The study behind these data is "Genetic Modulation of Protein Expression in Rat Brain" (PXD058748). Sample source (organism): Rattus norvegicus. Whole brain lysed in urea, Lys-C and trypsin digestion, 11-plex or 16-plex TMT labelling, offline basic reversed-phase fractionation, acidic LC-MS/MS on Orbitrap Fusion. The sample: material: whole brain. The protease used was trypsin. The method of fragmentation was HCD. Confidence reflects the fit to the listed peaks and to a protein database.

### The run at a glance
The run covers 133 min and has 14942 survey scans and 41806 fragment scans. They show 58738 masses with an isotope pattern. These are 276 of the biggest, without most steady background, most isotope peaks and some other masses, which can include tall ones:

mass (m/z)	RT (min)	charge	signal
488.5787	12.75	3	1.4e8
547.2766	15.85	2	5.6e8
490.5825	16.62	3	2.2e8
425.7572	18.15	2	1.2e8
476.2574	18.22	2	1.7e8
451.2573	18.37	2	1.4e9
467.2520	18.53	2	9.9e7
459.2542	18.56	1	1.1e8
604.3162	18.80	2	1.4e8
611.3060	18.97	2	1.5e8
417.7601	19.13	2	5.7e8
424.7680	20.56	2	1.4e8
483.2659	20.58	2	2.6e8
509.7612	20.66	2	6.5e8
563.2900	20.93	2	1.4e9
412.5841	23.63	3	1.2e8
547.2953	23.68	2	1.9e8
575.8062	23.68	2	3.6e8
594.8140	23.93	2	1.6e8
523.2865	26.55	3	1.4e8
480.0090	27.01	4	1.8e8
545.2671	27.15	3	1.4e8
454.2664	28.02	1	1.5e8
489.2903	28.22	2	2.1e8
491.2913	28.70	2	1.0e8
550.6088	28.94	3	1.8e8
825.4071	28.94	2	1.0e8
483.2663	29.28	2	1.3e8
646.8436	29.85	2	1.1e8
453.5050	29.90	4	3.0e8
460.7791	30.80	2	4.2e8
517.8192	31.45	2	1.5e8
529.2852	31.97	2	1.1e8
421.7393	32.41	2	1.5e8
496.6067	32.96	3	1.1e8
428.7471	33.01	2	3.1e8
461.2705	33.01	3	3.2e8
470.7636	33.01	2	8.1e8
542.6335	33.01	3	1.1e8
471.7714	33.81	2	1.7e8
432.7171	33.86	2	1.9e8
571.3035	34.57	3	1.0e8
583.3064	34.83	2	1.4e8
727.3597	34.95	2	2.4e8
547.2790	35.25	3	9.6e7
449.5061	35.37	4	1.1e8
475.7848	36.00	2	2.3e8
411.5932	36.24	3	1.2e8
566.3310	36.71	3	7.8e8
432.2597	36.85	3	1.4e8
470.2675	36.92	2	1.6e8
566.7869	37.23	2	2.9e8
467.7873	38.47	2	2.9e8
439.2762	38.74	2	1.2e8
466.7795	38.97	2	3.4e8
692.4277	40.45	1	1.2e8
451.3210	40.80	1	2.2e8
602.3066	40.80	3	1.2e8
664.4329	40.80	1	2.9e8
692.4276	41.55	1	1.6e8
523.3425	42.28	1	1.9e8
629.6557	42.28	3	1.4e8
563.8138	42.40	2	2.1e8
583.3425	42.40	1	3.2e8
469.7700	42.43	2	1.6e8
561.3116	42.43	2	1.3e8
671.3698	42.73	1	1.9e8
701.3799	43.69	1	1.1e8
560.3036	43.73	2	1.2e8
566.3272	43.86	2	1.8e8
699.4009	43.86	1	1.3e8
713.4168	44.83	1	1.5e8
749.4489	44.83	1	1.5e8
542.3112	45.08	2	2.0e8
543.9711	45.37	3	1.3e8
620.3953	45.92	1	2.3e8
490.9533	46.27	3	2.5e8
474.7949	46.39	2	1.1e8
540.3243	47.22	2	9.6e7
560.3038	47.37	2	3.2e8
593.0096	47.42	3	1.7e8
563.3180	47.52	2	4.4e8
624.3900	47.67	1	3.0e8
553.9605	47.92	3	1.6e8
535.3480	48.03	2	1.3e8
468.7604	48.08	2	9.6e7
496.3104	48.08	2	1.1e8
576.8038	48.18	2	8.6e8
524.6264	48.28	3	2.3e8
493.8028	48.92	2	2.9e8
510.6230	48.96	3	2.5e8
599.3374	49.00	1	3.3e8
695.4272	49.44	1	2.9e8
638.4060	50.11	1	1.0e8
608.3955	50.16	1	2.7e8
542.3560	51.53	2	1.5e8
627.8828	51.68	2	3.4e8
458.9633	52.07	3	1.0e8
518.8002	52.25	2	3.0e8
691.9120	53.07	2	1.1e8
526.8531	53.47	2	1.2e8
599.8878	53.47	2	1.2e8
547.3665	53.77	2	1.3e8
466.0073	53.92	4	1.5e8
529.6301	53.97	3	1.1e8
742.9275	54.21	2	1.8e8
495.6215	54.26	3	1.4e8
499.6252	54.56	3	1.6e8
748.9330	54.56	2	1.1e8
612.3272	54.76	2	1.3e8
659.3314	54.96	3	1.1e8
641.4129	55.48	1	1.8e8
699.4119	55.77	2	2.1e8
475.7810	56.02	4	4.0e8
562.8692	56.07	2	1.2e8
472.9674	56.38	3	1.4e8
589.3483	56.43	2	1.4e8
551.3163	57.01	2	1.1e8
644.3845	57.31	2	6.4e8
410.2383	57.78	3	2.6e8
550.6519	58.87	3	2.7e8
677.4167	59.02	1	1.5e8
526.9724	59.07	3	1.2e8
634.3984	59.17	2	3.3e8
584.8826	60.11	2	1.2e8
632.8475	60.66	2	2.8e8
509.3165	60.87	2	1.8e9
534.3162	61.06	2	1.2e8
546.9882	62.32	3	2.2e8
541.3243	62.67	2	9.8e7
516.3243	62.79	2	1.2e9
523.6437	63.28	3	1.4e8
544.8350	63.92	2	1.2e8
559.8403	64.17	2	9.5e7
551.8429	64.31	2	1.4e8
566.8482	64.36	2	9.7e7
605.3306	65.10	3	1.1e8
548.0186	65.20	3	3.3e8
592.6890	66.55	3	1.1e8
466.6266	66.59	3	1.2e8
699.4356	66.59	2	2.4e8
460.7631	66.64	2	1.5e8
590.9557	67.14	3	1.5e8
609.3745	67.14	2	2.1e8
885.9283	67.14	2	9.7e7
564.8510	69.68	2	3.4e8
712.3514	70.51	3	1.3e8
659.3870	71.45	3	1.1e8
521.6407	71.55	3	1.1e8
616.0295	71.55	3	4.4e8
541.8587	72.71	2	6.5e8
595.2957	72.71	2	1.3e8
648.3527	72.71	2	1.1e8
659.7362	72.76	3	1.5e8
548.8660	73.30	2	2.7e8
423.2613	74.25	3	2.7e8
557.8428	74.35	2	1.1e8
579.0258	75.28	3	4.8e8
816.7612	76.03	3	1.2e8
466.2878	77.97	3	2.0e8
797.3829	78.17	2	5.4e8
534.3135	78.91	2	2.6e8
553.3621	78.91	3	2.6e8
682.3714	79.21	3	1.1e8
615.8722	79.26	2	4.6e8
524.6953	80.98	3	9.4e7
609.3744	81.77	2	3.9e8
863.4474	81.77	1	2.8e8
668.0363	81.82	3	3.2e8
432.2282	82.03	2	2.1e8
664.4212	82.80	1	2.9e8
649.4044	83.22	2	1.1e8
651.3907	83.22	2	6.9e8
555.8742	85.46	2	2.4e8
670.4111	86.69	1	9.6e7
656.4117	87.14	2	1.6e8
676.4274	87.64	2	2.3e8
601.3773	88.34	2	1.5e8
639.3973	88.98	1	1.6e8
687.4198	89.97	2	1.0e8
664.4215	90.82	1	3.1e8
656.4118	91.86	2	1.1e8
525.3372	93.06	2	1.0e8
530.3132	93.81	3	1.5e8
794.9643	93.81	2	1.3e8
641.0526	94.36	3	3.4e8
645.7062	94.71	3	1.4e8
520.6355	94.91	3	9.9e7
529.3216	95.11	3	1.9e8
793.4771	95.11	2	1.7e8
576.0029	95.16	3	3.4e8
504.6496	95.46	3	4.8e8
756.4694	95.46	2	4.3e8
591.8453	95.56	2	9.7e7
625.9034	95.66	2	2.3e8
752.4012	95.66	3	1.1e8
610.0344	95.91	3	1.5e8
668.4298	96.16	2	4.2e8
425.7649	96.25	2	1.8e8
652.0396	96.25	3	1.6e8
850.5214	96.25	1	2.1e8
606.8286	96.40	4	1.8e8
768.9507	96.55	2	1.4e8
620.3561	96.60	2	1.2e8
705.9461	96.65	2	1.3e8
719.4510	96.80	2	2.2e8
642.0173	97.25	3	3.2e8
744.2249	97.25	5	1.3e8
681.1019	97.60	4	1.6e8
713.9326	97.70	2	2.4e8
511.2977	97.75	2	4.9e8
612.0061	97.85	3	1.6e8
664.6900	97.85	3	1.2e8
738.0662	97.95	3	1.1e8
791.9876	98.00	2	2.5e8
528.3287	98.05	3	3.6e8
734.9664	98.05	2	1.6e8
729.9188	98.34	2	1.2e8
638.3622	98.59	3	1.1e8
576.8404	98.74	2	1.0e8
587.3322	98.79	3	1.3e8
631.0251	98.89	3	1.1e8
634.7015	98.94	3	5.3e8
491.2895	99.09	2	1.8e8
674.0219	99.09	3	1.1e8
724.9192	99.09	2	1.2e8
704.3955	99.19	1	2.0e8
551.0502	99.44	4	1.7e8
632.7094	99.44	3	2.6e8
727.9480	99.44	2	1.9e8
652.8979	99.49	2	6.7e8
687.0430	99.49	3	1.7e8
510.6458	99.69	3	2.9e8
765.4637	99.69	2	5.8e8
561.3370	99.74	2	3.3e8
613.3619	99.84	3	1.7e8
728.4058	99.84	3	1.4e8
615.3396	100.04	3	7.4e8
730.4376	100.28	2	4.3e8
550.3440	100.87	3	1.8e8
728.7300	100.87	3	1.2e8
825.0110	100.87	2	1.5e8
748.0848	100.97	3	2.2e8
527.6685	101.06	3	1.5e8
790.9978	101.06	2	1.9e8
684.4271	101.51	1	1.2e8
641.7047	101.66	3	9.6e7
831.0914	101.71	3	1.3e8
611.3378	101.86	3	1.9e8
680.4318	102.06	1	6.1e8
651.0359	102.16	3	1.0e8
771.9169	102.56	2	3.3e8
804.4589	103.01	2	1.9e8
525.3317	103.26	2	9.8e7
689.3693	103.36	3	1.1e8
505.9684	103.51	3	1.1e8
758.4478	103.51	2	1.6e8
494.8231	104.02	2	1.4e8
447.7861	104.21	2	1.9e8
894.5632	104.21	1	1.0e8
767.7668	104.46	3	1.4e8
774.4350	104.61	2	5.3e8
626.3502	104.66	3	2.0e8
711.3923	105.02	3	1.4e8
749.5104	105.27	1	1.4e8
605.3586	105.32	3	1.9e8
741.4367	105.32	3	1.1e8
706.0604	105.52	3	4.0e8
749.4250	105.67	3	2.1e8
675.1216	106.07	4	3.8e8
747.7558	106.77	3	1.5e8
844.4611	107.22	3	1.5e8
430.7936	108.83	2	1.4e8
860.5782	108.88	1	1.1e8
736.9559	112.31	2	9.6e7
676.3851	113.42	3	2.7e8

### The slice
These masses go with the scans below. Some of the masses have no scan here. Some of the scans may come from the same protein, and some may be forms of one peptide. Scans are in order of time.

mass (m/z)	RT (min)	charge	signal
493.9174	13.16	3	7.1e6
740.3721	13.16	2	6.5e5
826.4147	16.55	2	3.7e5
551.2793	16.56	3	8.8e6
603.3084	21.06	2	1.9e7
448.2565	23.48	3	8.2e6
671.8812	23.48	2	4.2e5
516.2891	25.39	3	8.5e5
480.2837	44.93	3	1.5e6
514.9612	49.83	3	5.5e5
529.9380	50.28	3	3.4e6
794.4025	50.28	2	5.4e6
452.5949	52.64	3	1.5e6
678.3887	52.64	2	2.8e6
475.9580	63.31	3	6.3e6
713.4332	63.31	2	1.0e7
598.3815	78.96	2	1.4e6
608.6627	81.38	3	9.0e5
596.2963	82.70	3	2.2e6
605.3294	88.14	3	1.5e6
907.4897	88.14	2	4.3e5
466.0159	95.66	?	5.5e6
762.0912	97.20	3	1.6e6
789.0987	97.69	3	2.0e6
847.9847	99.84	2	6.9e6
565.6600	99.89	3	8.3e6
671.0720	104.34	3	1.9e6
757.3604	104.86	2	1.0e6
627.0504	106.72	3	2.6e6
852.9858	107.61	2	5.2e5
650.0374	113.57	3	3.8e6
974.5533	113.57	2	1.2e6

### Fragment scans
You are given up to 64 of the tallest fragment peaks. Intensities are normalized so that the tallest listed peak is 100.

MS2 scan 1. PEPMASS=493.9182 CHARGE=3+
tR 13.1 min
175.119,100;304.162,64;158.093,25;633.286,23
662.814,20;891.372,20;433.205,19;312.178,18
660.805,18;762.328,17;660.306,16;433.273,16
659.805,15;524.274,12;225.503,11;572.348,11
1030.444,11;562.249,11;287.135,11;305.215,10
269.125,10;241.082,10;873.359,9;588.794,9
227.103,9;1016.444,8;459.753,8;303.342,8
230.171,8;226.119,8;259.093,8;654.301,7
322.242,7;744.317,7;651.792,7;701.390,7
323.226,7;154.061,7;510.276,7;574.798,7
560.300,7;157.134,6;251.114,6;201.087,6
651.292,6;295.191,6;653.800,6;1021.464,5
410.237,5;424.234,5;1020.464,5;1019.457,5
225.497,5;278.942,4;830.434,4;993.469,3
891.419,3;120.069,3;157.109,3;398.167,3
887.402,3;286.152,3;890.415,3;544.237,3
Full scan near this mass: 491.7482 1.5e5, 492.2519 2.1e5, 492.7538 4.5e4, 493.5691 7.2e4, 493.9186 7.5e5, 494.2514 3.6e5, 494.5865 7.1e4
Marked peaks: 175.119 y1, 304.162 y2, 433.205 y3, 562.249 y4, 633.286 y5, 762.328 y6, 891.372 y7, 433.273 b1, 295.191 b2^2+, 424.234 b4^2+, 459.753 b5^2+, 524.274 b6^2+, 588.794 b7^2+, 157.109 y1-H2O, 158.093 y1-NH3, 286.152 y2-H2O, 287.135 y2-NH3, 544.237 y4-H2O, 744.317 y6-H2O, 873.359 y7-H2O, 1030.444 y8-NH3, 572.348 b2-NH3, 701.390 b3-NH3, 830.434 b4-NH3, 201.087 internal EA, 241.082 internal EE-H2O, 259.093 internal EE, 305.215 intact tag
Proposed peptide: (+304.21)-QREEAEEER
How sure: very strong, 99%
Protein: Family with sequence similarity 171, member B (Fam171b, D3ZTG3)

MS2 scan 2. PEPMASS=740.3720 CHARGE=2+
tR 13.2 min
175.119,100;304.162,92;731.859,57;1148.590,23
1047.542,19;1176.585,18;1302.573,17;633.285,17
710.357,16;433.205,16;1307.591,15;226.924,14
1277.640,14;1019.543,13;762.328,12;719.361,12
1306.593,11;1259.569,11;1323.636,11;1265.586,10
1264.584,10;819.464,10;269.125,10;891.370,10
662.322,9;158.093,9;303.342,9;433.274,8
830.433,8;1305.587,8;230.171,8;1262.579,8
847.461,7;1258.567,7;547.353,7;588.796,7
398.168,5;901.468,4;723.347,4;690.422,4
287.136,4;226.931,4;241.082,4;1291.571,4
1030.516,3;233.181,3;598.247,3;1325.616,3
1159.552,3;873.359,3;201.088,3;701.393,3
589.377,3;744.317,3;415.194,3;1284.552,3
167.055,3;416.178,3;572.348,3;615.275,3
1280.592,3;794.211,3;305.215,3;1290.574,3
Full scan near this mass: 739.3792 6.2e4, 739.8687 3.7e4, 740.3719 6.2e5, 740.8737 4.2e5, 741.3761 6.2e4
Same neutral mass as scan 1, at another charge and at about the same time. Shared peaks include scan 1's b1, b7^2+, y1, y2, y3, y5, y6 and y7.
Marked peaks: 175.119 y1, 304.162 y2, 433.205 y3, 633.285 y5, 762.328 y6, 891.370 y7, 433.274 b1, 589.377 b2, 847.461 b4, 1047.542 b6, 1176.585 b7, 588.796 b7^2+, 158.093 y1-NH3, 287.136 y2-NH3, 415.194 y3-H2O, 416.178 y3-NH3, 615.275 y5-H2O, 744.317 y6-H2O, 873.359 y7-H2O, 572.348 b2-NH3, 701.393 b3-NH3, 830.433 b4-NH3, 901.468 b5-NH3, 1030.516 b6-NH3, 1159.552 b7-NH3, 690.422 a3, 819.464 a4, 1019.543 a6, 1148.590 a7, 731.859 prec-NH3^2+, 201.088 internal EA, 305.215 intact tag
Proposed peptide: (+304.21)-QREEAEEER
How sure: very strong, 99%
Protein: Family with sequence similarity 171, member B (Fam171b, D3ZTG3)

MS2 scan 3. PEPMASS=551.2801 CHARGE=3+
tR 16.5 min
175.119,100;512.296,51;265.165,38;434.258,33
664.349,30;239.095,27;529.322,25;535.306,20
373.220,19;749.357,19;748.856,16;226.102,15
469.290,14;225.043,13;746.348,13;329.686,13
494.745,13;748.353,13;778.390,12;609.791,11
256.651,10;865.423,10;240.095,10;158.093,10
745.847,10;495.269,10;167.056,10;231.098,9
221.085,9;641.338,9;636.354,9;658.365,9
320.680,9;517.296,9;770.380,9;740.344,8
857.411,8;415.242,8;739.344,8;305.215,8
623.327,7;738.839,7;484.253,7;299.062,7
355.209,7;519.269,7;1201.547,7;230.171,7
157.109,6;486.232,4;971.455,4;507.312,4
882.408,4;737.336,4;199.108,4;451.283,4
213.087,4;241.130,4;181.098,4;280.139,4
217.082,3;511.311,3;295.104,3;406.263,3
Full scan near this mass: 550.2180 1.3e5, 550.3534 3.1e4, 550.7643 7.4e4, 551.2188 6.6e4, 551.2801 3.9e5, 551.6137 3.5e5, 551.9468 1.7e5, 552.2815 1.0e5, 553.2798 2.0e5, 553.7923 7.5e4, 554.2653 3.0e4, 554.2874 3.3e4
Marked peaks: 175.119 y1, 529.322 y4, 265.165 y4^2+, 658.365 y5, 329.686 y5^2+, 494.745 y8^2+, 609.791 y10^2+, 434.258 b1, 535.306 b2, 664.349 b3, 778.390 b4, 865.423 b5, 157.109 y1-H2O, 158.093 y1-NH3, 415.242 y3-NH3, 511.311 y4-H2O, 512.296 y4-NH3, 256.651 y4-NH3^2+, 641.338 y5-NH3, 320.680 y5-H2O^2+, 770.380 y6-NH3, 857.411 y7-NH3, 971.455 y8-NH3, 486.232 y8-NH3^2+, 1201.547 y10-NH3, 517.296 b2-H2O, 406.263 a1, 507.312 a2, 636.354 a3, 181.098 internal PT-H2O, 199.108 internal PT, 213.087 internal TE-H2O, 217.082 internal SE, 231.098 internal TE, 355.209 internal PTR, 484.253 internal EPTR, 305.215 intact tag
Proposed peptide: (+304.21)-ETENSEEPTRR
How sure: very strong, 99%
Protein: Voltage-dependent N-type calcium channel subunit alpha-1B (Cacna1b, Q02294)

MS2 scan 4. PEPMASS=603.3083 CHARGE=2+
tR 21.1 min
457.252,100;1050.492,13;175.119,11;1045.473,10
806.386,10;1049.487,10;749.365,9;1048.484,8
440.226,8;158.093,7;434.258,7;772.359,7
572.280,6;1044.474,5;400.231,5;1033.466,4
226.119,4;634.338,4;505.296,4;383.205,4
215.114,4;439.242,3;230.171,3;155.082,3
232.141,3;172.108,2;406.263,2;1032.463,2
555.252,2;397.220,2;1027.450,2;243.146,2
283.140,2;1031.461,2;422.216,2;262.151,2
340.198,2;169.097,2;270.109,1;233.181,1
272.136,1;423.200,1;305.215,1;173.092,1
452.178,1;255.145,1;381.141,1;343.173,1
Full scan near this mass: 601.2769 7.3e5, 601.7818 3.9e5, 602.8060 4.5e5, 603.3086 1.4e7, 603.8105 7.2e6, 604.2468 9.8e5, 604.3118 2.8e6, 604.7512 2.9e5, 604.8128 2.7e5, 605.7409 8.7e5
Marked peaks: 175.119 y1, 232.141 y2, 400.231 y4, 457.252 y5, 572.280 y6, 772.359 y8, 434.258 b1, 505.296 b2, 634.338 b3, 749.365 b4, 806.386 b5, 158.093 y1-NH3, 215.114 y2-NH3, 383.205 y4-NH3, 440.226 y5-NH3, 555.252 y6-NH3, 406.263 a1, 155.082 internal GP, 169.097 internal PA, 226.119 internal GPA, 270.109 internal DGP, 283.140 internal GPAG, 305.215 intact tag
Proposed peptide: (+304.21)-EAEDGPAGR
How sure: very strong, 99%
Protein: Ubiquitin carboxyl-terminal hydrolase (Mindy2, A0ABK0M6W4)

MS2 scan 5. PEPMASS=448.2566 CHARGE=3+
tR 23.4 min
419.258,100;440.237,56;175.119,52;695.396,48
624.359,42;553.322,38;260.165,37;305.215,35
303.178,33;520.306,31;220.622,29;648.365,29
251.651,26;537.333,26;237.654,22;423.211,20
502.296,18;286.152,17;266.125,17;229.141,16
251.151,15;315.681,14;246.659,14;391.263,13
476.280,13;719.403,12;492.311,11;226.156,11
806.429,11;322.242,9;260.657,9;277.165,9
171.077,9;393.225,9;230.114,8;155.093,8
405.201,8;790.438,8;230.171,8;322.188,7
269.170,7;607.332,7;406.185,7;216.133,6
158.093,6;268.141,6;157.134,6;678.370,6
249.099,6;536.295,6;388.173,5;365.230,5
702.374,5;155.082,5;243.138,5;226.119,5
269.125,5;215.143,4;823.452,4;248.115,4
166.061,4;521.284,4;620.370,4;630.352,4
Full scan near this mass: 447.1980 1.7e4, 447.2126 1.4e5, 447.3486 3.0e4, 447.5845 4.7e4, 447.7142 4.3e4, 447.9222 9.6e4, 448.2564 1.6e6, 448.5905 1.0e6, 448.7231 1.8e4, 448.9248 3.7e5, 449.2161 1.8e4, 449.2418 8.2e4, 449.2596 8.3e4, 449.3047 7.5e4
Marked peaks: 175.119 y1, 303.178 y2, 440.237 y3, 220.622 y3^2+, 553.322 y4, 277.165 y4^2+, 624.359 y5, 695.396 y6, 823.452 y7, 419.258 b1, 520.306 b2, 648.365 b3, 719.403 b4, 790.438 b5, 158.093 y1-NH3, 286.152 y2-NH3, 423.211 y3-NH3, 536.295 y4-NH3, 607.332 y5-NH3, 678.370 y6-NH3, 806.429 y7-NH3, 502.296 b2-H2O, 630.352 b3-H2O, 702.374 b4-NH3, 391.263 a1, 492.311 a2, 620.370 a3, 230.114 internal TQ, 251.151 internal LH, 266.125 internal HQ, 322.188 internal ALH, 393.225 internal AALH, 305.215 intact tag
Proposed peptide: (+304.21)-NTQAALHQR
How sure: very strong, 99%
Protein: Early endosome antigen 1 (Eea1, A0A8I6AIN6)

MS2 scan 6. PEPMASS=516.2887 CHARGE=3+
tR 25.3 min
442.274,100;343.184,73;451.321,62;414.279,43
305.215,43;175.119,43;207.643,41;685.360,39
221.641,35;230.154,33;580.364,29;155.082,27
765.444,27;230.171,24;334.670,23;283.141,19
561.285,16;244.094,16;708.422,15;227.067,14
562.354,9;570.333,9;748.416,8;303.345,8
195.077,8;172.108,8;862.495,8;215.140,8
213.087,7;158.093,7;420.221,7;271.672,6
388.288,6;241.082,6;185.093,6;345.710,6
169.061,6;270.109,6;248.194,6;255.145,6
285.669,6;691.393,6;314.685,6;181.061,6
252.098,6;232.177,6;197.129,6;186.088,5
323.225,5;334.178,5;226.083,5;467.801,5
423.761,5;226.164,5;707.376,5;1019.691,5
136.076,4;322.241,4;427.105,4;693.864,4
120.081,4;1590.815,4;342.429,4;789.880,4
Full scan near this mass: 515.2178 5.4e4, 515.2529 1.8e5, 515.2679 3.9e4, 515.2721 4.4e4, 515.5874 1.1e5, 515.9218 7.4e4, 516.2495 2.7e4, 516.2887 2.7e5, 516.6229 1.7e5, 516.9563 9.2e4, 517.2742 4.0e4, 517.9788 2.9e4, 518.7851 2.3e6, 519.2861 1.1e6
Marked peaks: 451.321 y1, 226.164 y1^2+, 580.364 y2, 708.422 y3, 765.444 y4, 862.495 y5, 442.274 b1, 221.641 b1^2+, 570.333 b2, 285.669 b2^2+, 685.360 b3, 343.184 b3^2+, 420.221 b5^2+, 562.354 y2-H2O, 691.393 y3-NH3, 345.710 y3-H2O^2+, 748.416 y4-NH3, 334.178 b3-H2O^2+, 334.670 b3-NH3^2+, 414.279 a1, 155.082 internal PG, 158.093 internal GQ-CO, 185.093 internal DP-CO, 186.088 internal GQ, 213.087 internal DP, 244.094 internal QD, 270.109 internal DPG, 283.141 internal PGQ, 305.215 intact tag
Proposed peptide: (+304.21)-HQDPGQEK(+304.21)
How sure: very strong, 99%
Protein: Rho GTPase-activating protein 12 (Arhgap12, D3ZDI5)

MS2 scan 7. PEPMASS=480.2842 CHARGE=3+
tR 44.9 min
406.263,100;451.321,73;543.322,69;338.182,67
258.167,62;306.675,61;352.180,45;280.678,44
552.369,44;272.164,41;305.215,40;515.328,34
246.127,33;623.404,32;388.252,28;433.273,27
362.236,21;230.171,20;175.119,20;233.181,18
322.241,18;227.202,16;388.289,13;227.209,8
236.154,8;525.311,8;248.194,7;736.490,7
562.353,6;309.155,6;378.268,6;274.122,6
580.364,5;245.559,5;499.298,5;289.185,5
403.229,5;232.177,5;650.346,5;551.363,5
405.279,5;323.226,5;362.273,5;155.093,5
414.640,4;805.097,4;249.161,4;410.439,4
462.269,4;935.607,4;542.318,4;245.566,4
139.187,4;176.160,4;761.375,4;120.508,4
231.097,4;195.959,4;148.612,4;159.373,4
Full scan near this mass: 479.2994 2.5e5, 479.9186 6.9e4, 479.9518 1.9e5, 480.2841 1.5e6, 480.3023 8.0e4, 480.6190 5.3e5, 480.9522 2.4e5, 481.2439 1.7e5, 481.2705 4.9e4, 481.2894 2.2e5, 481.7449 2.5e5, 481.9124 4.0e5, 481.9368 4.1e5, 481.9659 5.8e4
Marked peaks: 451.321 y1, 552.369 y2, 623.404 y3, 736.490 y4, 406.263 b1, 543.322 b2, 272.164 b2^2+, 352.180 b3^2+, 525.311 b2-H2O, 378.268 a1, 515.328 a2, 246.127 internal C(+57.02)L-CO, 274.122 internal C(+57.02)L, 305.215 intact tag
Proposed peptide: (+304.21)-THC(+57.02)LATK(+304.21)
How sure: strong, 90%
Protein: ubiquitinyl hydrolase 1 (Usp32, A0ABK0LXJ2)

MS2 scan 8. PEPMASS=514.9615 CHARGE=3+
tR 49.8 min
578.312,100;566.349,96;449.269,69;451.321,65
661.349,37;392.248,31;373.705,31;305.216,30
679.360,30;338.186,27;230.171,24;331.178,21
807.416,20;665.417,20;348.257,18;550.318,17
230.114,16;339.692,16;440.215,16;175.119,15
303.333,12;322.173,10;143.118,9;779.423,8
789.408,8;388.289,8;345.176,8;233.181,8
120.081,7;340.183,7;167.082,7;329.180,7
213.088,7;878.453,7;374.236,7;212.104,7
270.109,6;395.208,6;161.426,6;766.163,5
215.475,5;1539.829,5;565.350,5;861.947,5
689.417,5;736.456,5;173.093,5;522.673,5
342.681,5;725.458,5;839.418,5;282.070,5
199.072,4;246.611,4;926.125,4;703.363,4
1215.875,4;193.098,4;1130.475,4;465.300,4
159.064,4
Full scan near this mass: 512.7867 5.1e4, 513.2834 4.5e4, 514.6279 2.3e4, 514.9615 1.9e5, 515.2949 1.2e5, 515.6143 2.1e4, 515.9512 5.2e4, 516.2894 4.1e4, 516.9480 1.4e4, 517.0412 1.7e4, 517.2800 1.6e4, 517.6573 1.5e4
Marked peaks: 451.321 y1, 566.349 y2, 665.417 y3, 736.456 y4, 392.248 b1, 449.269 b2, 578.312 b3, 679.360 b4, 807.416 b5, 878.453 b6, 661.349 b4-H2O, 789.408 b5-H2O, 550.318 a3, 779.423 a5, 212.104 internal TQ-H2O, 230.114 internal TQ, 305.216 intact tag
Proposed peptide: (+304.21)-SGETQAVDK(+304.21)
How sure: very strong, 99%
Protein: Nuclear FMR1 interacting protein 2 (Nufip2, D3ZC82)

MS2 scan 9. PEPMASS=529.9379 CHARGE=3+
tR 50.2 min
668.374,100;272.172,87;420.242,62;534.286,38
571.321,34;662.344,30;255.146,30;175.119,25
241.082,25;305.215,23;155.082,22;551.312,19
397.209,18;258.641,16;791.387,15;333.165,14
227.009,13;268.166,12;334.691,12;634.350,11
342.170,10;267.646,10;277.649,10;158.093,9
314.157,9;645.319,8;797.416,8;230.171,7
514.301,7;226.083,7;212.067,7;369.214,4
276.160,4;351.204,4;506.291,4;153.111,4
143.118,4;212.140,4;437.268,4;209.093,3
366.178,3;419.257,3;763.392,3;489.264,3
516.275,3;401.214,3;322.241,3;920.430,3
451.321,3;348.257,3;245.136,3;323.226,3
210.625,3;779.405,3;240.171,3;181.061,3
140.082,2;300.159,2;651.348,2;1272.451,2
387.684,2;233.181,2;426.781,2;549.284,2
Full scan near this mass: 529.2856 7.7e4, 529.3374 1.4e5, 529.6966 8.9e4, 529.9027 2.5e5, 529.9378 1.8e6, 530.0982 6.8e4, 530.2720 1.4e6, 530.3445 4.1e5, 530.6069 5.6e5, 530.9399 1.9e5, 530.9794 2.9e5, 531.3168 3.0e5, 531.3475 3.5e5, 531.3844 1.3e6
Marked peaks: 175.119 y1, 272.172 y2, 401.214 y3, 514.301 y4, 571.321 y5, 668.374 y6, 334.691 y6^2+, 797.416 y7, 420.242 b1, 534.286 b2, 662.344 b3, 791.387 b4, 920.430 b5, 158.093 y1-NH3, 255.146 y2-NH3, 277.649 y5-NH3^2+, 651.348 y6-NH3, 779.405 y7-H2O, 516.275 b2-H2O, 645.319 b3-NH3, 506.291 a2, 634.350 a3, 763.392 a4, 155.082 internal PG, 268.166 internal PGL, 300.159 internal GLE, 397.209 internal EPGL, 305.215 intact tag
Proposed peptide: (+304.21)-DNQEEPGLEPR
How sure: very strong, 99%
Protein: CAAX prenyl protease (Zmpste24, A6IS04)

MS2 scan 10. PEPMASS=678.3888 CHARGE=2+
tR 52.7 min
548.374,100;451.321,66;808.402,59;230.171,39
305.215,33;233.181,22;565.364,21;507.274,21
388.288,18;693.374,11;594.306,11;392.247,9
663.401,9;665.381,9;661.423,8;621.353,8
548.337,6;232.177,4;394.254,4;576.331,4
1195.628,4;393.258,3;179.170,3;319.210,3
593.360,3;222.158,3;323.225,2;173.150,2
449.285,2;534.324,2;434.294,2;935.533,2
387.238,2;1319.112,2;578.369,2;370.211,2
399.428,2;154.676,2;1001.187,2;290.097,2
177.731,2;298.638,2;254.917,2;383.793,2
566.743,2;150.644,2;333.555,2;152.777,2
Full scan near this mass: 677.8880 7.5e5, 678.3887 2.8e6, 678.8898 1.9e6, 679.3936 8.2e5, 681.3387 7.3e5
Marked peaks: 451.321 y1, 548.374 y2, 663.401 y3, 392.247 b1, 507.274 b2, 594.306 b3, 693.374 b4, 808.402 b5, 434.294 y1-NH3, 665.381 a4, 305.215 intact tag
Proposed peptide: (+304.21)-SDSVDPK(+304.21)
How sure: very strong, 98%
Protein: GRB2 associated regulator of MAPK1 subtype 1 (Garem1, A0A8I6AHF4)

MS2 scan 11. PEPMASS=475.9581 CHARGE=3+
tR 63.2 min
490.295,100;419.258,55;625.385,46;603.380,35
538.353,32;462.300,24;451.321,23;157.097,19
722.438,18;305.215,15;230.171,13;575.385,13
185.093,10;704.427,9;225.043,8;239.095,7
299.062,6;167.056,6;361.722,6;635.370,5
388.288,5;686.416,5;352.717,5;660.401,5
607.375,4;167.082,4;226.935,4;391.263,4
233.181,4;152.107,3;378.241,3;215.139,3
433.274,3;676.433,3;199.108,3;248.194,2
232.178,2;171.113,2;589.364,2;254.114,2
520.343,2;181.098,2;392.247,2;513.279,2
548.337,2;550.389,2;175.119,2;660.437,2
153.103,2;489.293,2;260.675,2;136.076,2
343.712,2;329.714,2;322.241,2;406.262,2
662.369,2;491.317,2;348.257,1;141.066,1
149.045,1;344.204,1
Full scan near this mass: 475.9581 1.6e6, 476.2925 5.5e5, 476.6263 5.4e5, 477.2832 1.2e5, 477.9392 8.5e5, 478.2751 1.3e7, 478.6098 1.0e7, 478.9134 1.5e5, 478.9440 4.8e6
Marked peaks: 451.321 y1, 538.353 y2, 625.385 y3, 722.438 y4, 361.722 y4^2+, 419.258 b1, 490.295 b2, 603.380 b3, 704.427 b4, 520.343 y2-H2O, 260.675 y2-H2O^2+, 607.375 y3-H2O, 352.717 y4-H2O^2+, 686.416 b4-H2O, 391.263 a1, 462.300 a2, 575.385 a3, 676.433 a4, 157.097 internal PS-CO, 167.082 internal PS-H2O, 171.113 internal TP-CO, 181.098 internal TP-H2O, 185.093 internal PS, 199.108 internal TP, 215.139 internal LT, 305.215 intact tag
Proposed peptide: (+304.21)-NALTPSSK(+304.21)
How sure: very strong, 99%
Protein: Early endosome antigen 1 (Eea1, A0A8I6AIN6)

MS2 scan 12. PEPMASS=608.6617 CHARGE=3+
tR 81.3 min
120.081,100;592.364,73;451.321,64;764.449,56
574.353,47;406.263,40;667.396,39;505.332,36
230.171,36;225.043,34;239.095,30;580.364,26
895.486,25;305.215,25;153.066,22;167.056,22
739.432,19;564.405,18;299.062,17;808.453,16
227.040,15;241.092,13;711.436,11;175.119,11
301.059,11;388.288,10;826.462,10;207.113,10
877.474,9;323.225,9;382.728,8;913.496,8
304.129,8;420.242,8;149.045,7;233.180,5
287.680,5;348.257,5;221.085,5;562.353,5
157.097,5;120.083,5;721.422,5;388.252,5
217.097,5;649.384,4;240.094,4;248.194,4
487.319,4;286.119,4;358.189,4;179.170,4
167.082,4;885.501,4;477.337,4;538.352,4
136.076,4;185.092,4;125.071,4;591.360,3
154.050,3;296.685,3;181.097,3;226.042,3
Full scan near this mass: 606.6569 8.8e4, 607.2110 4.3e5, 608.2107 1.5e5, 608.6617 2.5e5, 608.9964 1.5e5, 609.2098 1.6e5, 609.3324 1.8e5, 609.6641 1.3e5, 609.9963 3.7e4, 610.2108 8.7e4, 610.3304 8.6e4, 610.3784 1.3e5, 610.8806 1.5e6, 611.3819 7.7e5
Marked peaks: 451.321 y1, 580.364 y2, 667.396 y3, 764.449 y4, 382.728 y4^2+, 406.263 b1, 505.332 b2, 592.364 b3, 739.432 b4, 826.462 b5, 913.496 b6, 562.353 y2-H2O, 649.384 y3-H2O, 487.319 b2-H2O, 574.353 b3-H2O, 721.422 b4-H2O, 808.453 b5-H2O, 895.486 b6-H2O, 477.337 a2, 711.436 a4, 885.501 a6, 157.097 internal PS-CO, 167.082 internal PS-H2O, 185.092 internal PS, 120.081 imm. F, 305.215 intact tag
Proposed peptide: (+304.21)-TVSFSSM(+15.99)PSEK(+304.21)
How sure: very strong, 99%
Protein: Inactive phospholipase C-like protein 1 (Plcl1, Q62688)

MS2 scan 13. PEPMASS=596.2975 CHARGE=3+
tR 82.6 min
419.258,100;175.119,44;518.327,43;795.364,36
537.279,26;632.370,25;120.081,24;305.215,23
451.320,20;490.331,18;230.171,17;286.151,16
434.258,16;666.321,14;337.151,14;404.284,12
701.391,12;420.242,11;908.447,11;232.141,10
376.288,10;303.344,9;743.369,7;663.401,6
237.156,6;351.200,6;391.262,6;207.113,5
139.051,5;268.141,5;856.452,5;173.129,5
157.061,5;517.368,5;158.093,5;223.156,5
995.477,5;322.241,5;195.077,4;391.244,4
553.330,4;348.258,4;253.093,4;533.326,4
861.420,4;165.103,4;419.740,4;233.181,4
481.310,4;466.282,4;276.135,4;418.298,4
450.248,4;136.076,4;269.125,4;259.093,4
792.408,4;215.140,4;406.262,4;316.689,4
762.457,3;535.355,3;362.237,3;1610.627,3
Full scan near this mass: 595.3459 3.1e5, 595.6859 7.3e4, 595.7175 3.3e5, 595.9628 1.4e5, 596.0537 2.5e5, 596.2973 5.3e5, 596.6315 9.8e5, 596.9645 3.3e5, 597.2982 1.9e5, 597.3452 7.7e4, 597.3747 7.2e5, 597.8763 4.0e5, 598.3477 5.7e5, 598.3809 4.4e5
Marked peaks: 175.119 y1, 450.248 y3, 537.279 y4, 666.321 y5, 795.364 y6, 908.447 y7, 995.477 y8, 419.258 b1, 518.327 b2, 632.370 b3, 792.408 b4, 158.093 y1-NH3, 286.151 y2-NH3, 861.420 b5-H2O, 391.262 a1, 490.331 a2, 259.093 internal EE, 276.135 internal FQ, 120.081 imm. F, 305.215 intact tag
Proposed peptide: (+304.21)-NVNC(+57.02)SIEESFQR
How sure: very strong, 99%
Protein: Hydroxymethylglutaryl-CoA lyase, mitochondrial (Hmgcl, P97519)

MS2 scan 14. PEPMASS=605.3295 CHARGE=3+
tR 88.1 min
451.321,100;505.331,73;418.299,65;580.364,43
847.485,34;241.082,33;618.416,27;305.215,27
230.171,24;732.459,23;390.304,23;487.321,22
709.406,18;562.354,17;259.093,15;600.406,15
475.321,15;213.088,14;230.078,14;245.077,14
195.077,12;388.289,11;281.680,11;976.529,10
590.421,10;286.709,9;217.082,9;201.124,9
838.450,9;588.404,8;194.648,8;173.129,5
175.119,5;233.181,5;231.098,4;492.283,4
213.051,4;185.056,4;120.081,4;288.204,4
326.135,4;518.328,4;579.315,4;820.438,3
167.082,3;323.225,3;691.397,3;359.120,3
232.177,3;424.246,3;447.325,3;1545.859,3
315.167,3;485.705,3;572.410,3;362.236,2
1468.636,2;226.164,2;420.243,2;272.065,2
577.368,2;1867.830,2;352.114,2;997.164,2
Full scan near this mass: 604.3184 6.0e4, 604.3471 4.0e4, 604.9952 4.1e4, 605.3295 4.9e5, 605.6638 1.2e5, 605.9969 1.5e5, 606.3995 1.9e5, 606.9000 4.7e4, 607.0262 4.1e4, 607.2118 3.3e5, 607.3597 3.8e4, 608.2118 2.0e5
Marked peaks: 451.321 y1, 226.164 y1^2+, 580.364 y2, 709.406 y3, 838.450 y4, 418.299 b1, 505.331 b2, 618.416 b3, 732.459 b4, 847.485 b5, 976.529 b6, 562.354 y2-H2O, 281.680 y2-H2O^2+, 691.397 y3-H2O, 820.438 y4-H2O, 487.321 b2-H2O, 600.406 b3-H2O, 390.304 a1, 590.421 a3, 173.129 internal SL-CO, 201.124 internal SL, 217.082 internal DE-CO, 230.078 internal ND, 231.098 internal EE-CO, 241.082 internal EE-H2O, 245.077 internal DE, 259.093 internal EE, 315.167 internal SLN, 359.120 internal NDE, 305.215 intact tag
Proposed peptide: (+304.21)-ISLNDEEEEK(+304.21)
How sure: very strong, 99%
Protein: Adhesion G protein-coupled receptor B3 (Adgrb3, D4A831)

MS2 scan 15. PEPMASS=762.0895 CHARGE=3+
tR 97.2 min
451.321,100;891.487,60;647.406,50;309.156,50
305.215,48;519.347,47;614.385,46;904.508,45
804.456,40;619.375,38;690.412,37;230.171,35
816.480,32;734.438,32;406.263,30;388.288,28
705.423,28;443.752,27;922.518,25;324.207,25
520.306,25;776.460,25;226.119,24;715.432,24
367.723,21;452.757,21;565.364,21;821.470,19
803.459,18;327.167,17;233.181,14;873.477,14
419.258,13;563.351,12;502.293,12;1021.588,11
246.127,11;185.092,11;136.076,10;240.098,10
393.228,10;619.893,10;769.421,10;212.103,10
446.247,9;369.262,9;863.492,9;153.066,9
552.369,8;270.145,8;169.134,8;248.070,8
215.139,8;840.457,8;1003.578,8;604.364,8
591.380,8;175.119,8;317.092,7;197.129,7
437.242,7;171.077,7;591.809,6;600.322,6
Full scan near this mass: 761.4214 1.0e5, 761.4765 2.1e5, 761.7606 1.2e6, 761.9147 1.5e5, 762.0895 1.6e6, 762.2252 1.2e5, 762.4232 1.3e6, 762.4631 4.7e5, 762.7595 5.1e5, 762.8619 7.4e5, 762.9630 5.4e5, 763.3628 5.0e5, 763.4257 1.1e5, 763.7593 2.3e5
Marked peaks: 451.321 y1, 614.385 y2, 715.432 y3, 816.480 y4, 406.263 b1, 519.347 b2, 647.406 b3, 734.438 b4, 821.470 b5, 922.518 b6, 1021.588 b7, 803.459 b5-H2O, 904.508 b6-H2O, 1003.578 b7-H2O, 136.076 imm. Y, 305.215 intact tag
Proposed peptide: (+304.21)-TIQSSTVSSC(+57.02)ITTYK(+304.21)
How sure: strong, 90%
Protein: a variant or close relative of Disks large-associated protein 1 (Dlgap1, P97836)

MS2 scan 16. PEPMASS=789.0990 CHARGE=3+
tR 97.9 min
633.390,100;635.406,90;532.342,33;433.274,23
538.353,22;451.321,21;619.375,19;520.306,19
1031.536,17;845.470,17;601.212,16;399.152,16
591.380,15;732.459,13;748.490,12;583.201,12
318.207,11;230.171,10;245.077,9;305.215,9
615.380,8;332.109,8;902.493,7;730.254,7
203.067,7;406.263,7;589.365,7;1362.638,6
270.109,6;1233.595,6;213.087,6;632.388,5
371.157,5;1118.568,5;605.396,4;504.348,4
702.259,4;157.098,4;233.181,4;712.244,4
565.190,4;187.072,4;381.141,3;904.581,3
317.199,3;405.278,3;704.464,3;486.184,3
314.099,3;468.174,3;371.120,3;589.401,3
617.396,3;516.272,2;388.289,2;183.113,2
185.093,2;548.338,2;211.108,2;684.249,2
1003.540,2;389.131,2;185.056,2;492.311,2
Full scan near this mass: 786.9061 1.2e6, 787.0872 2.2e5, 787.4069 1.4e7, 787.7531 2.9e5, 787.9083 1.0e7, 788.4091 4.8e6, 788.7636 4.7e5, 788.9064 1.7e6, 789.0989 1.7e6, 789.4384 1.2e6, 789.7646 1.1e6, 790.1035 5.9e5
Marked peaks: 451.321 y1, 538.353 y2, 635.406 y3, 318.207 y3^2+, 748.490 y4, 904.581 y6, 433.274 b1, 532.342 b2, 633.390 b3, 845.470 b5, 902.493 b6, 1031.536 b7, 1118.568 b8, 1233.595 b9, 1362.638 b10, 617.396 y3-H2O, 615.380 b3-H2O, 405.278 a1, 504.348 a2, 605.396 a3, 1003.540 a7, 157.098 internal VG, 185.056 internal SD-H2O, 185.093 internal PS, 187.072 internal GE, 203.067 internal SD, 213.087 internal PD, 245.077 internal DE, 270.109 internal PDG, 314.099 internal ESD-H2O, 332.109 internal ESD, 371.157 internal TPDG, 389.131 internal DGES, 399.152 internal PDGE, 486.184 internal PDGES, 601.212 internal PDGESD, 305.215 intact tag
Proposed peptide: (+304.21)-QVTPDGESDEVGVIPSK(+304.21)
How sure: very strong, 99%
Protein: Disks large homolog 1 (Dlg1, Q62696)

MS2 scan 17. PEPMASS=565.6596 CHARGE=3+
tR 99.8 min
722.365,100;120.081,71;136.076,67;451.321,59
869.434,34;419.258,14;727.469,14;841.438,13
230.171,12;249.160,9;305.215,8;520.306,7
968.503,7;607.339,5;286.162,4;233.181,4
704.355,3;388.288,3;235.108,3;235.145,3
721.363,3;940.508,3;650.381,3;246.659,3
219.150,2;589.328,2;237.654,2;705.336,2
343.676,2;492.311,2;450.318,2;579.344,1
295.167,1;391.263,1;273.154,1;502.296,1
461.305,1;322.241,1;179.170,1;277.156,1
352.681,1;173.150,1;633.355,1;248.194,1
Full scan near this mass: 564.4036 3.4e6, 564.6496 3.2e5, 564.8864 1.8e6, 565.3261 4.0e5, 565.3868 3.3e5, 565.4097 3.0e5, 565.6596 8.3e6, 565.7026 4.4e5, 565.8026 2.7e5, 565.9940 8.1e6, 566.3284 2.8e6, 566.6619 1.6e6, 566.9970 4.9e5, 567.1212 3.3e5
Marked peaks: 451.321 y1, 727.469 y3, 419.258 b1, 520.306 b2, 607.339 b3, 722.365 b4, 869.434 b5, 968.503 b6, 502.296 b2-H2O, 589.328 b3-H2O, 704.355 b4-H2O, 705.336 b4-NH3, 391.263 a1, 492.311 a2, 579.344 a3, 841.438 a5, 940.508 a6, 249.160 internal YL-CO, 277.156 internal YL, 120.081 imm. F, 136.076 imm. Y, 305.215 intact tag
Proposed peptide: (+304.21)-NTSDFVYLK(+304.21)
How sure: very strong, 99%
Protein: Disks large homolog 1 (Dlg1, Q62696)

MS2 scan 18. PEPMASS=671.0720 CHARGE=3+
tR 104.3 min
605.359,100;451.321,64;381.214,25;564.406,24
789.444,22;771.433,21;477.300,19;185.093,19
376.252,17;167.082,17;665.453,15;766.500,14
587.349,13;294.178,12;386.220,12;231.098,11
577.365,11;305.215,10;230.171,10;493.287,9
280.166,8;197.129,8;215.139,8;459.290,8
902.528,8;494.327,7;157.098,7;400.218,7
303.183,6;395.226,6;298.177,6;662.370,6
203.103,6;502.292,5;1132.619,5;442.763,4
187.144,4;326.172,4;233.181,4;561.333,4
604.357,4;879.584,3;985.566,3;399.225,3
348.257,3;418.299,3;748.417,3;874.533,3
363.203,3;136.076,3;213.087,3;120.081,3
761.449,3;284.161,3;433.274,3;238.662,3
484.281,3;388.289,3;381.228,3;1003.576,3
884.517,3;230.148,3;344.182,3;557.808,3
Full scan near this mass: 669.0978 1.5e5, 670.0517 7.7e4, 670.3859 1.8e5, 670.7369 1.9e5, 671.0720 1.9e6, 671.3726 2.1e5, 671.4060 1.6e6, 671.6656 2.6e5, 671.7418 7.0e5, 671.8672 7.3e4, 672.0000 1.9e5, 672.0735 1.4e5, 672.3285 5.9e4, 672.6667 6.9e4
Marked peaks: 451.321 y1, 564.406 y2, 665.453 y3, 766.500 y4, 879.584 y5, 376.252 b1, 477.300 b2, 605.359 b3, 789.444 b5, 902.528 b6, 1003.576 b7, 1132.619 b8, 459.290 b2-H2O, 587.349 b3-H2O, 771.433 b5-H2O, 884.517 b6-H2O, 985.566 b7-H2O, 348.257 a1, 577.365 a3, 761.449 a5, 874.533 a6, 157.098 internal PS-CO, 167.082 internal PS-H2O, 185.093 internal PS, 187.144 internal LT-CO, 197.129 internal LT-H2O, 203.103 internal TT, 213.087 internal TE-H2O, 215.139 internal LT, 231.098 internal TE, 280.166 internal PSL-H2O, 298.177 internal PSL, 326.172 internal LTE-H2O, 344.182 internal LTE, 399.225 internal PSLT, 305.215 intact tag
Proposed peptide: (+304.21)-ATQPSLTELTTLK(+304.21)
How sure: very strong, 99%
Protein: Disks large-associated protein 1 (Dlgap1, P97836)

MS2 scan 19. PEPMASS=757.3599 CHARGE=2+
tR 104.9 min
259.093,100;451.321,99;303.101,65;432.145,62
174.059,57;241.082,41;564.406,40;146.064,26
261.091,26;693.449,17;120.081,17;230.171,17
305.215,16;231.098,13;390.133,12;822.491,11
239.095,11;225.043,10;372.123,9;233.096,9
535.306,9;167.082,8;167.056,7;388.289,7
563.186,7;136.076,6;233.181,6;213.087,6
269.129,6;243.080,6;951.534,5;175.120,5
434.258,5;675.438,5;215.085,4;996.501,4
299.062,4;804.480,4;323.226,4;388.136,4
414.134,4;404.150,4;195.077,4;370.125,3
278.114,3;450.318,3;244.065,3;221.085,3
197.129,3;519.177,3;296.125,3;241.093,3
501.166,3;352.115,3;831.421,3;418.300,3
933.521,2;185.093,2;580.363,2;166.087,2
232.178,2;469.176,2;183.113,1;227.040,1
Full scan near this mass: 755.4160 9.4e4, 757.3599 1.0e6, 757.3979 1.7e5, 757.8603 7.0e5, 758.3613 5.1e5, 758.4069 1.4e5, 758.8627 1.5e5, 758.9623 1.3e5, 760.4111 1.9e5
Marked peaks: 451.321 y1, 564.406 y2, 693.449 y3, 822.491 y4, 951.534 y5, 174.059 b1, 303.101 b2, 432.145 b3, 563.186 b4, 675.438 y3-H2O, 804.480 y4-H2O, 933.521 y5-H2O, 414.134 b3-H2O, 146.064 a1, 404.150 a3, 231.098 internal EE-CO, 233.096 internal EM-CO, 241.082 internal EE-H2O, 243.080 internal EM-H2O, 259.093 internal EE, 261.091 internal EM, 370.125 internal EEE-H2O, 372.123 internal EEM-H2O, 388.136 internal EEE, 390.133 internal EEM, 519.177 internal EEME, 305.215 intact tag
Proposed peptide: (+42.01)-MEEMEEELK(+304.21)
How sure: very strong, 99%
Protein: E3 ubiquitin-protein ligase TRIM9 (Trim9, Q91ZY8)

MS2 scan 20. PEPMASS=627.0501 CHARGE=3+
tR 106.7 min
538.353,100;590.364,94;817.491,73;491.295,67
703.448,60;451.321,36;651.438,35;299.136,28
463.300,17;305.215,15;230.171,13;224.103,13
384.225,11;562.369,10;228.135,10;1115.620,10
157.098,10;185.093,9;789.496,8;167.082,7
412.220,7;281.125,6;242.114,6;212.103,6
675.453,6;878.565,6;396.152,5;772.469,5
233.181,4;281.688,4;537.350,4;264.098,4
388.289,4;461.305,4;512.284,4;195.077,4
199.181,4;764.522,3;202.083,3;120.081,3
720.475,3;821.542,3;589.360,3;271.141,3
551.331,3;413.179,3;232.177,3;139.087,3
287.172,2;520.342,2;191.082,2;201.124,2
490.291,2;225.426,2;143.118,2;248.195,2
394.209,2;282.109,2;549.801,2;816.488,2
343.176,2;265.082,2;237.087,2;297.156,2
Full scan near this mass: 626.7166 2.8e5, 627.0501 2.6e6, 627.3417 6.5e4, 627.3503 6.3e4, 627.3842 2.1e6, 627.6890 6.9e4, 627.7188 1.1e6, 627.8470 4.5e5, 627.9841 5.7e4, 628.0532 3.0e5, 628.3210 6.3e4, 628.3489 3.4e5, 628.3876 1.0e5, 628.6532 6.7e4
Marked peaks: 451.321 y1, 538.353 y2, 651.438 y3, 764.522 y4, 821.542 y5, 878.565 y6, 491.295 b1, 590.364 b2, 703.448 b3, 817.491 b4, 1115.620 b8, 520.342 y2-H2O, 463.300 a1, 562.369 a2, 675.453 a3, 789.496 a4, 157.098 internal PS-CO, 167.082 internal PS-H2O, 185.093 internal PS, 201.124 internal IS, 202.083 internal SGG, 212.103 internal NP, 224.103 internal PSG-H2O, 228.135 internal IN, 242.114 internal PSG, 281.125 internal NPS-H2O, 299.136 internal NPS, 412.220 internal INPS, 305.215 intact tag
Proposed peptide: (+304.21)-WVINPSGGLISK(+304.21)
How sure: very strong, 99%
Protein: Sterol carrier protein 2 (Scp2, P11915)

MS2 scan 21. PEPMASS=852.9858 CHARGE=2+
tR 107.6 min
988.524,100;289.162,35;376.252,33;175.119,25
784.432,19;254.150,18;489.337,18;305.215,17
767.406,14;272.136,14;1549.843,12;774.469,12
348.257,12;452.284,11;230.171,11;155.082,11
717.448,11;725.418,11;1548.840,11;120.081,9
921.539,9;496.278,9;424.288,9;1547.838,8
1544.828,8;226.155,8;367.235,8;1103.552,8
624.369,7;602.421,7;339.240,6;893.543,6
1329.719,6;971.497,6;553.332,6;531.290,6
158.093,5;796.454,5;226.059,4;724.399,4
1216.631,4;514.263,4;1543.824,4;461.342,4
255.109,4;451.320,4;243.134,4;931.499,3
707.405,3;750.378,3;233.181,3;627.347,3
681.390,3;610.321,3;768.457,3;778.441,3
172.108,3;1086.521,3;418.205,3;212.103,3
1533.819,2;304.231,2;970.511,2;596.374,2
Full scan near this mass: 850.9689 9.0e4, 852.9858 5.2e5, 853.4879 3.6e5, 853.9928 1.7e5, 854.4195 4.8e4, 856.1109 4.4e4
Marked peaks: 175.119 y1, 289.162 y2, 418.205 y3, 531.290 y4, 784.432 y7, 931.499 y8, 988.524 y9, 1103.552 y10, 1216.631 y11, 1329.719 y12, 376.252 b1, 489.337 b2, 602.421 b3, 717.448 b4, 774.469 b5, 921.539 b6, 158.093 y1-NH3, 272.136 y2-NH3, 514.263 y4-NH3, 767.406 y7-NH3, 970.511 y9-H2O, 971.497 y9-NH3, 1086.521 y10-NH3, 348.257 a1, 461.342 a2, 893.543 a6, 155.082 internal PG, 243.134 internal LE, 254.150 internal PGV, 367.235 internal PGVL, 496.278 internal PGVLE, 610.321 internal PGVLEN, 120.081 imm. F, 305.215 intact tag
Proposed peptide: (+304.21)-ALIDGFPGVLENR
How sure: very strong, 99%
Protein: Clavesin-1 (Clvs1, A6JFQ6)

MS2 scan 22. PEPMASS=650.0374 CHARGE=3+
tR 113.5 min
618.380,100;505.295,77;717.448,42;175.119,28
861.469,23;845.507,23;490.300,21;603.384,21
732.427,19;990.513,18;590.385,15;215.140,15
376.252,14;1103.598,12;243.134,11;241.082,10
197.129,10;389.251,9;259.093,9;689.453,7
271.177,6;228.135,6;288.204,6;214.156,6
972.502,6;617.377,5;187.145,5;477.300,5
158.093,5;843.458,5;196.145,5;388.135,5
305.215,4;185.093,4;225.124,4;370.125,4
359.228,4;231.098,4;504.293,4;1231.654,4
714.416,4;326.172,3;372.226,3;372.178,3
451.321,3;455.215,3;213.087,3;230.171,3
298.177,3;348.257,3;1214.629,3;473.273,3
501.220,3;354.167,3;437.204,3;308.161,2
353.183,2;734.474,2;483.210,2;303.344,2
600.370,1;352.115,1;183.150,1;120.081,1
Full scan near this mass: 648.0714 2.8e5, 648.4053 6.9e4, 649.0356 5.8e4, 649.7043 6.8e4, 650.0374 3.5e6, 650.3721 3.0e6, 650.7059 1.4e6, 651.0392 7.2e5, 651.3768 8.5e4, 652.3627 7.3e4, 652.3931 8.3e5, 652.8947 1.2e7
Marked peaks: 175.119 y1, 288.204 y2, 389.251 y3, 490.300 y4, 603.384 y5, 732.427 y6, 861.469 y7, 990.513 y8, 1103.598 y9, 1231.654 y10, 376.252 b1, 505.295 b2, 618.380 b3, 717.448 b4, 845.507 b5, 158.093 y1-NH3, 271.177 y2-NH3, 372.226 y3-NH3, 473.273 y4-NH3, 714.416 y6-H2O, 843.458 y7-H2O, 972.502 y8-H2O, 1214.629 y10-NH3, 600.370 b3-H2O, 348.257 a1, 477.300 a2, 590.385 a3, 689.453 a4, 187.145 internal IT-CO, 197.129 internal IT-H2O, 215.140 internal IT, 225.124 internal EL-H2O, 228.135 internal VQ, 231.098 internal EE-CO, 241.082 internal EE-H2O, 243.134 internal EL, 259.093 internal EE, 354.167 internal LEE-H2O, 370.125 internal EEE-H2O, 372.178 internal LEE, 388.135 internal EEE, 501.220 internal LEEE, 305.215 intact tag
Proposed peptide: (+304.21)-AELVQLEEEITTLR
How sure: very strong, 99%
Protein: TPD52 like 1 (Tpd52l1, A0A8I6G8U7)

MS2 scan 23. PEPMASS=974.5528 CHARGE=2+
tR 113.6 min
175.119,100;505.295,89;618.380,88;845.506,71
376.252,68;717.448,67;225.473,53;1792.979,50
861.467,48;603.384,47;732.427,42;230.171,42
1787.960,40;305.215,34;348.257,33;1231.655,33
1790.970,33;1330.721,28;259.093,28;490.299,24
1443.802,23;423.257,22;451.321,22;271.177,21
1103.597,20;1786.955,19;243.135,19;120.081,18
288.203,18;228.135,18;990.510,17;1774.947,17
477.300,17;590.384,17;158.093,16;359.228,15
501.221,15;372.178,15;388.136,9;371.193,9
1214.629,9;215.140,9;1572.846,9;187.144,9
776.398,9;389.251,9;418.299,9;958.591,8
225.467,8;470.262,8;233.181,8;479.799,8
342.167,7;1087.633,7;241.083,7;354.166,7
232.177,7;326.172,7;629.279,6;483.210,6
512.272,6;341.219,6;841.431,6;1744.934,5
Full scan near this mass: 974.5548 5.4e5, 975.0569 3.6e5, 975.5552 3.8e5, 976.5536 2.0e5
Same neutral mass as scan 22, at another charge and at about the same time. The peaks in common include that scan's y3, y4, y5, y6, y7, y8, y9 and y10.
Marked peaks: 175.119 y1, 288.203 y2, 389.251 y3, 490.299 y4, 603.384 y5, 732.427 y6, 861.467 y7, 990.510 y8, 1103.597 y9, 1231.655 y10, 1330.721 y11, 1443.802 y12, 1572.846 y13, 376.252 b1, 505.295 b2, 618.380 b3, 717.448 b4, 845.506 b5, 958.591 b6, 1087.633 b7, 158.093 y1-NH3, 271.177 y2-NH3, 1214.629 y10-NH3, 348.257 a1, 477.300 a2, 590.384 a3, 187.144 internal IT-CO, 215.140 internal IT, 228.135 internal VQ, 241.083 internal EE-H2O, 243.135 internal EL, 259.093 internal EE, 341.219 internal LVQ, 354.166 internal LEE-H2O, 371.193 internal QLE, 372.178 internal LEE, 388.136 internal EEE, 470.262 internal ELVQ, 501.221 internal LEEE, 305.215 intact tag
Proposed peptide: (+304.21)-AELVQLEEEITTLR
How sure: very strong, 99%
Protein: TPD52 like 1 (Tpd52l1, A0A8I6G8U7)

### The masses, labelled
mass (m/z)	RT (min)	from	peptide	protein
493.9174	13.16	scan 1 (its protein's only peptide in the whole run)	(+304.21)-QREEAEEER	Fam171b (rests on one peptide)
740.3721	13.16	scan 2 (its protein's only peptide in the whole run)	(+304.21)-QREEAEEER	Fam171b (rests on one peptide)
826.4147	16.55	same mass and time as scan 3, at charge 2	(+304.21)-ETENSEEPTRR	Cacna1b
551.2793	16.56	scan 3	(+304.21)-ETENSEEPTRR	Cacna1b
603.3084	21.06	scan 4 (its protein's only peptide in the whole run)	(+304.21)-EAEDGPAGR	Mindy2 (rests on one peptide)
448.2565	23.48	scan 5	(+304.21)-NTQAALHQR	Eea1
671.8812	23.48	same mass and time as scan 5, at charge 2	(+304.21)-NTQAALHQR	Eea1
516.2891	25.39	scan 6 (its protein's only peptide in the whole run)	(+304.21)-HQDPGQEK(+304.21)	Arhgap12 (rests on one peptide)
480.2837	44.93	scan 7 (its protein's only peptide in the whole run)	(+304.21)-THC(+57.02)LATK(+304.21)	Usp32 (rests on one peptide)
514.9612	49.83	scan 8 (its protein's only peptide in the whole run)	(+304.21)-SGETQAVDK(+304.21)	Nufip2 (rests on one peptide)
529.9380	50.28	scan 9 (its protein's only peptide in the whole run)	(+304.21)-DNQEEPGLEPR	Zmpste24 (rests on one peptide)
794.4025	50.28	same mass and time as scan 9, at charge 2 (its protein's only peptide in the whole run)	(+304.21)-DNQEEPGLEPR	Zmpste24 (rests on one peptide)
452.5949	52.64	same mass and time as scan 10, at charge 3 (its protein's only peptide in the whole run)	(+304.21)-SDSVDPK(+304.21)	Garem1 (rests on one peptide)
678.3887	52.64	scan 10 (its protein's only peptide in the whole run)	(+304.21)-SDSVDPK(+304.21)	Garem1 (rests on one peptide)
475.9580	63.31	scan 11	(+304.21)-NALTPSSK(+304.21)	Eea1
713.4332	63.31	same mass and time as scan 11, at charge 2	(+304.21)-NALTPSSK(+304.21)	Eea1
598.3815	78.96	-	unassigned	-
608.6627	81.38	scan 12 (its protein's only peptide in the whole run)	(+304.21)-TVSFSSM(+15.99)PSEK(+304.21)	Plcl1 (rests on one peptide)
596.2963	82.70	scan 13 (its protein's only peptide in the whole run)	(+304.21)-NVNC(+57.02)SIEESFQR	Hmgcl (rests on one peptide)
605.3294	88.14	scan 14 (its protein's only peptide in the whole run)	(+304.21)-ISLNDEEEEK(+304.21)	Adgrb3 (rests on one peptide)
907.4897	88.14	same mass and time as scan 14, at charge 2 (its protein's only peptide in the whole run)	(+304.21)-ISLNDEEEEK(+304.21)	Adgrb3 (rests on one peptide)
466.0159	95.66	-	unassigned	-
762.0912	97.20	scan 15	(+304.21)-TIQSSTVSSC(+57.02)ITTYK(+304.21)	a variant or close relative of Dlgap1
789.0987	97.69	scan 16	(+304.21)-QVTPDGESDEVGVIPSK(+304.21)	Dlg1
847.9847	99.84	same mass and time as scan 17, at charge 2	(+304.21)-NTSDFVYLK(+304.21)	Dlg1
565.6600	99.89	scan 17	(+304.21)-NTSDFVYLK(+304.21)	Dlg1
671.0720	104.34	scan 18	(+304.21)-ATQPSLTELTTLK(+304.21)	Dlgap1
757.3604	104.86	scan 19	(+42.01)-MEEMEEELK(+304.21)	Trim9
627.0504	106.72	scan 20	(+304.21)-WVINPSGGLISK(+304.21)	Scp2
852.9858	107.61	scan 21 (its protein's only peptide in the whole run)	(+304.21)-ALIDGFPGVLENR	Clvs1 (rests on one peptide)
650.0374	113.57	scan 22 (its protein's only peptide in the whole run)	(+304.21)-AELVQLEEEITTLR	Tpd52l1 (rests on one peptide)
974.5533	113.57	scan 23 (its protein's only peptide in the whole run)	(+304.21)-AELVQLEEEITTLR	Tpd52l1 (rests on one peptide)

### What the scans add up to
- Scans 5 and 11: 2 peptides of Early endosome antigen 1 (Eea1, A0A8I6AIN6). These scans cover residues 481-489 and 1536-1543 of its 1558 residues.
- Scans 15 and 18: 2 peptides of Disks large-associated protein 1 (Dlgap1, P97836) or of its close relatives.
- Scans 16 and 17: 2 peptides of Disks large homolog 1 (Dlg1, Q62696). These scans cover residues 392-400 and 627-643 of its 911 residues.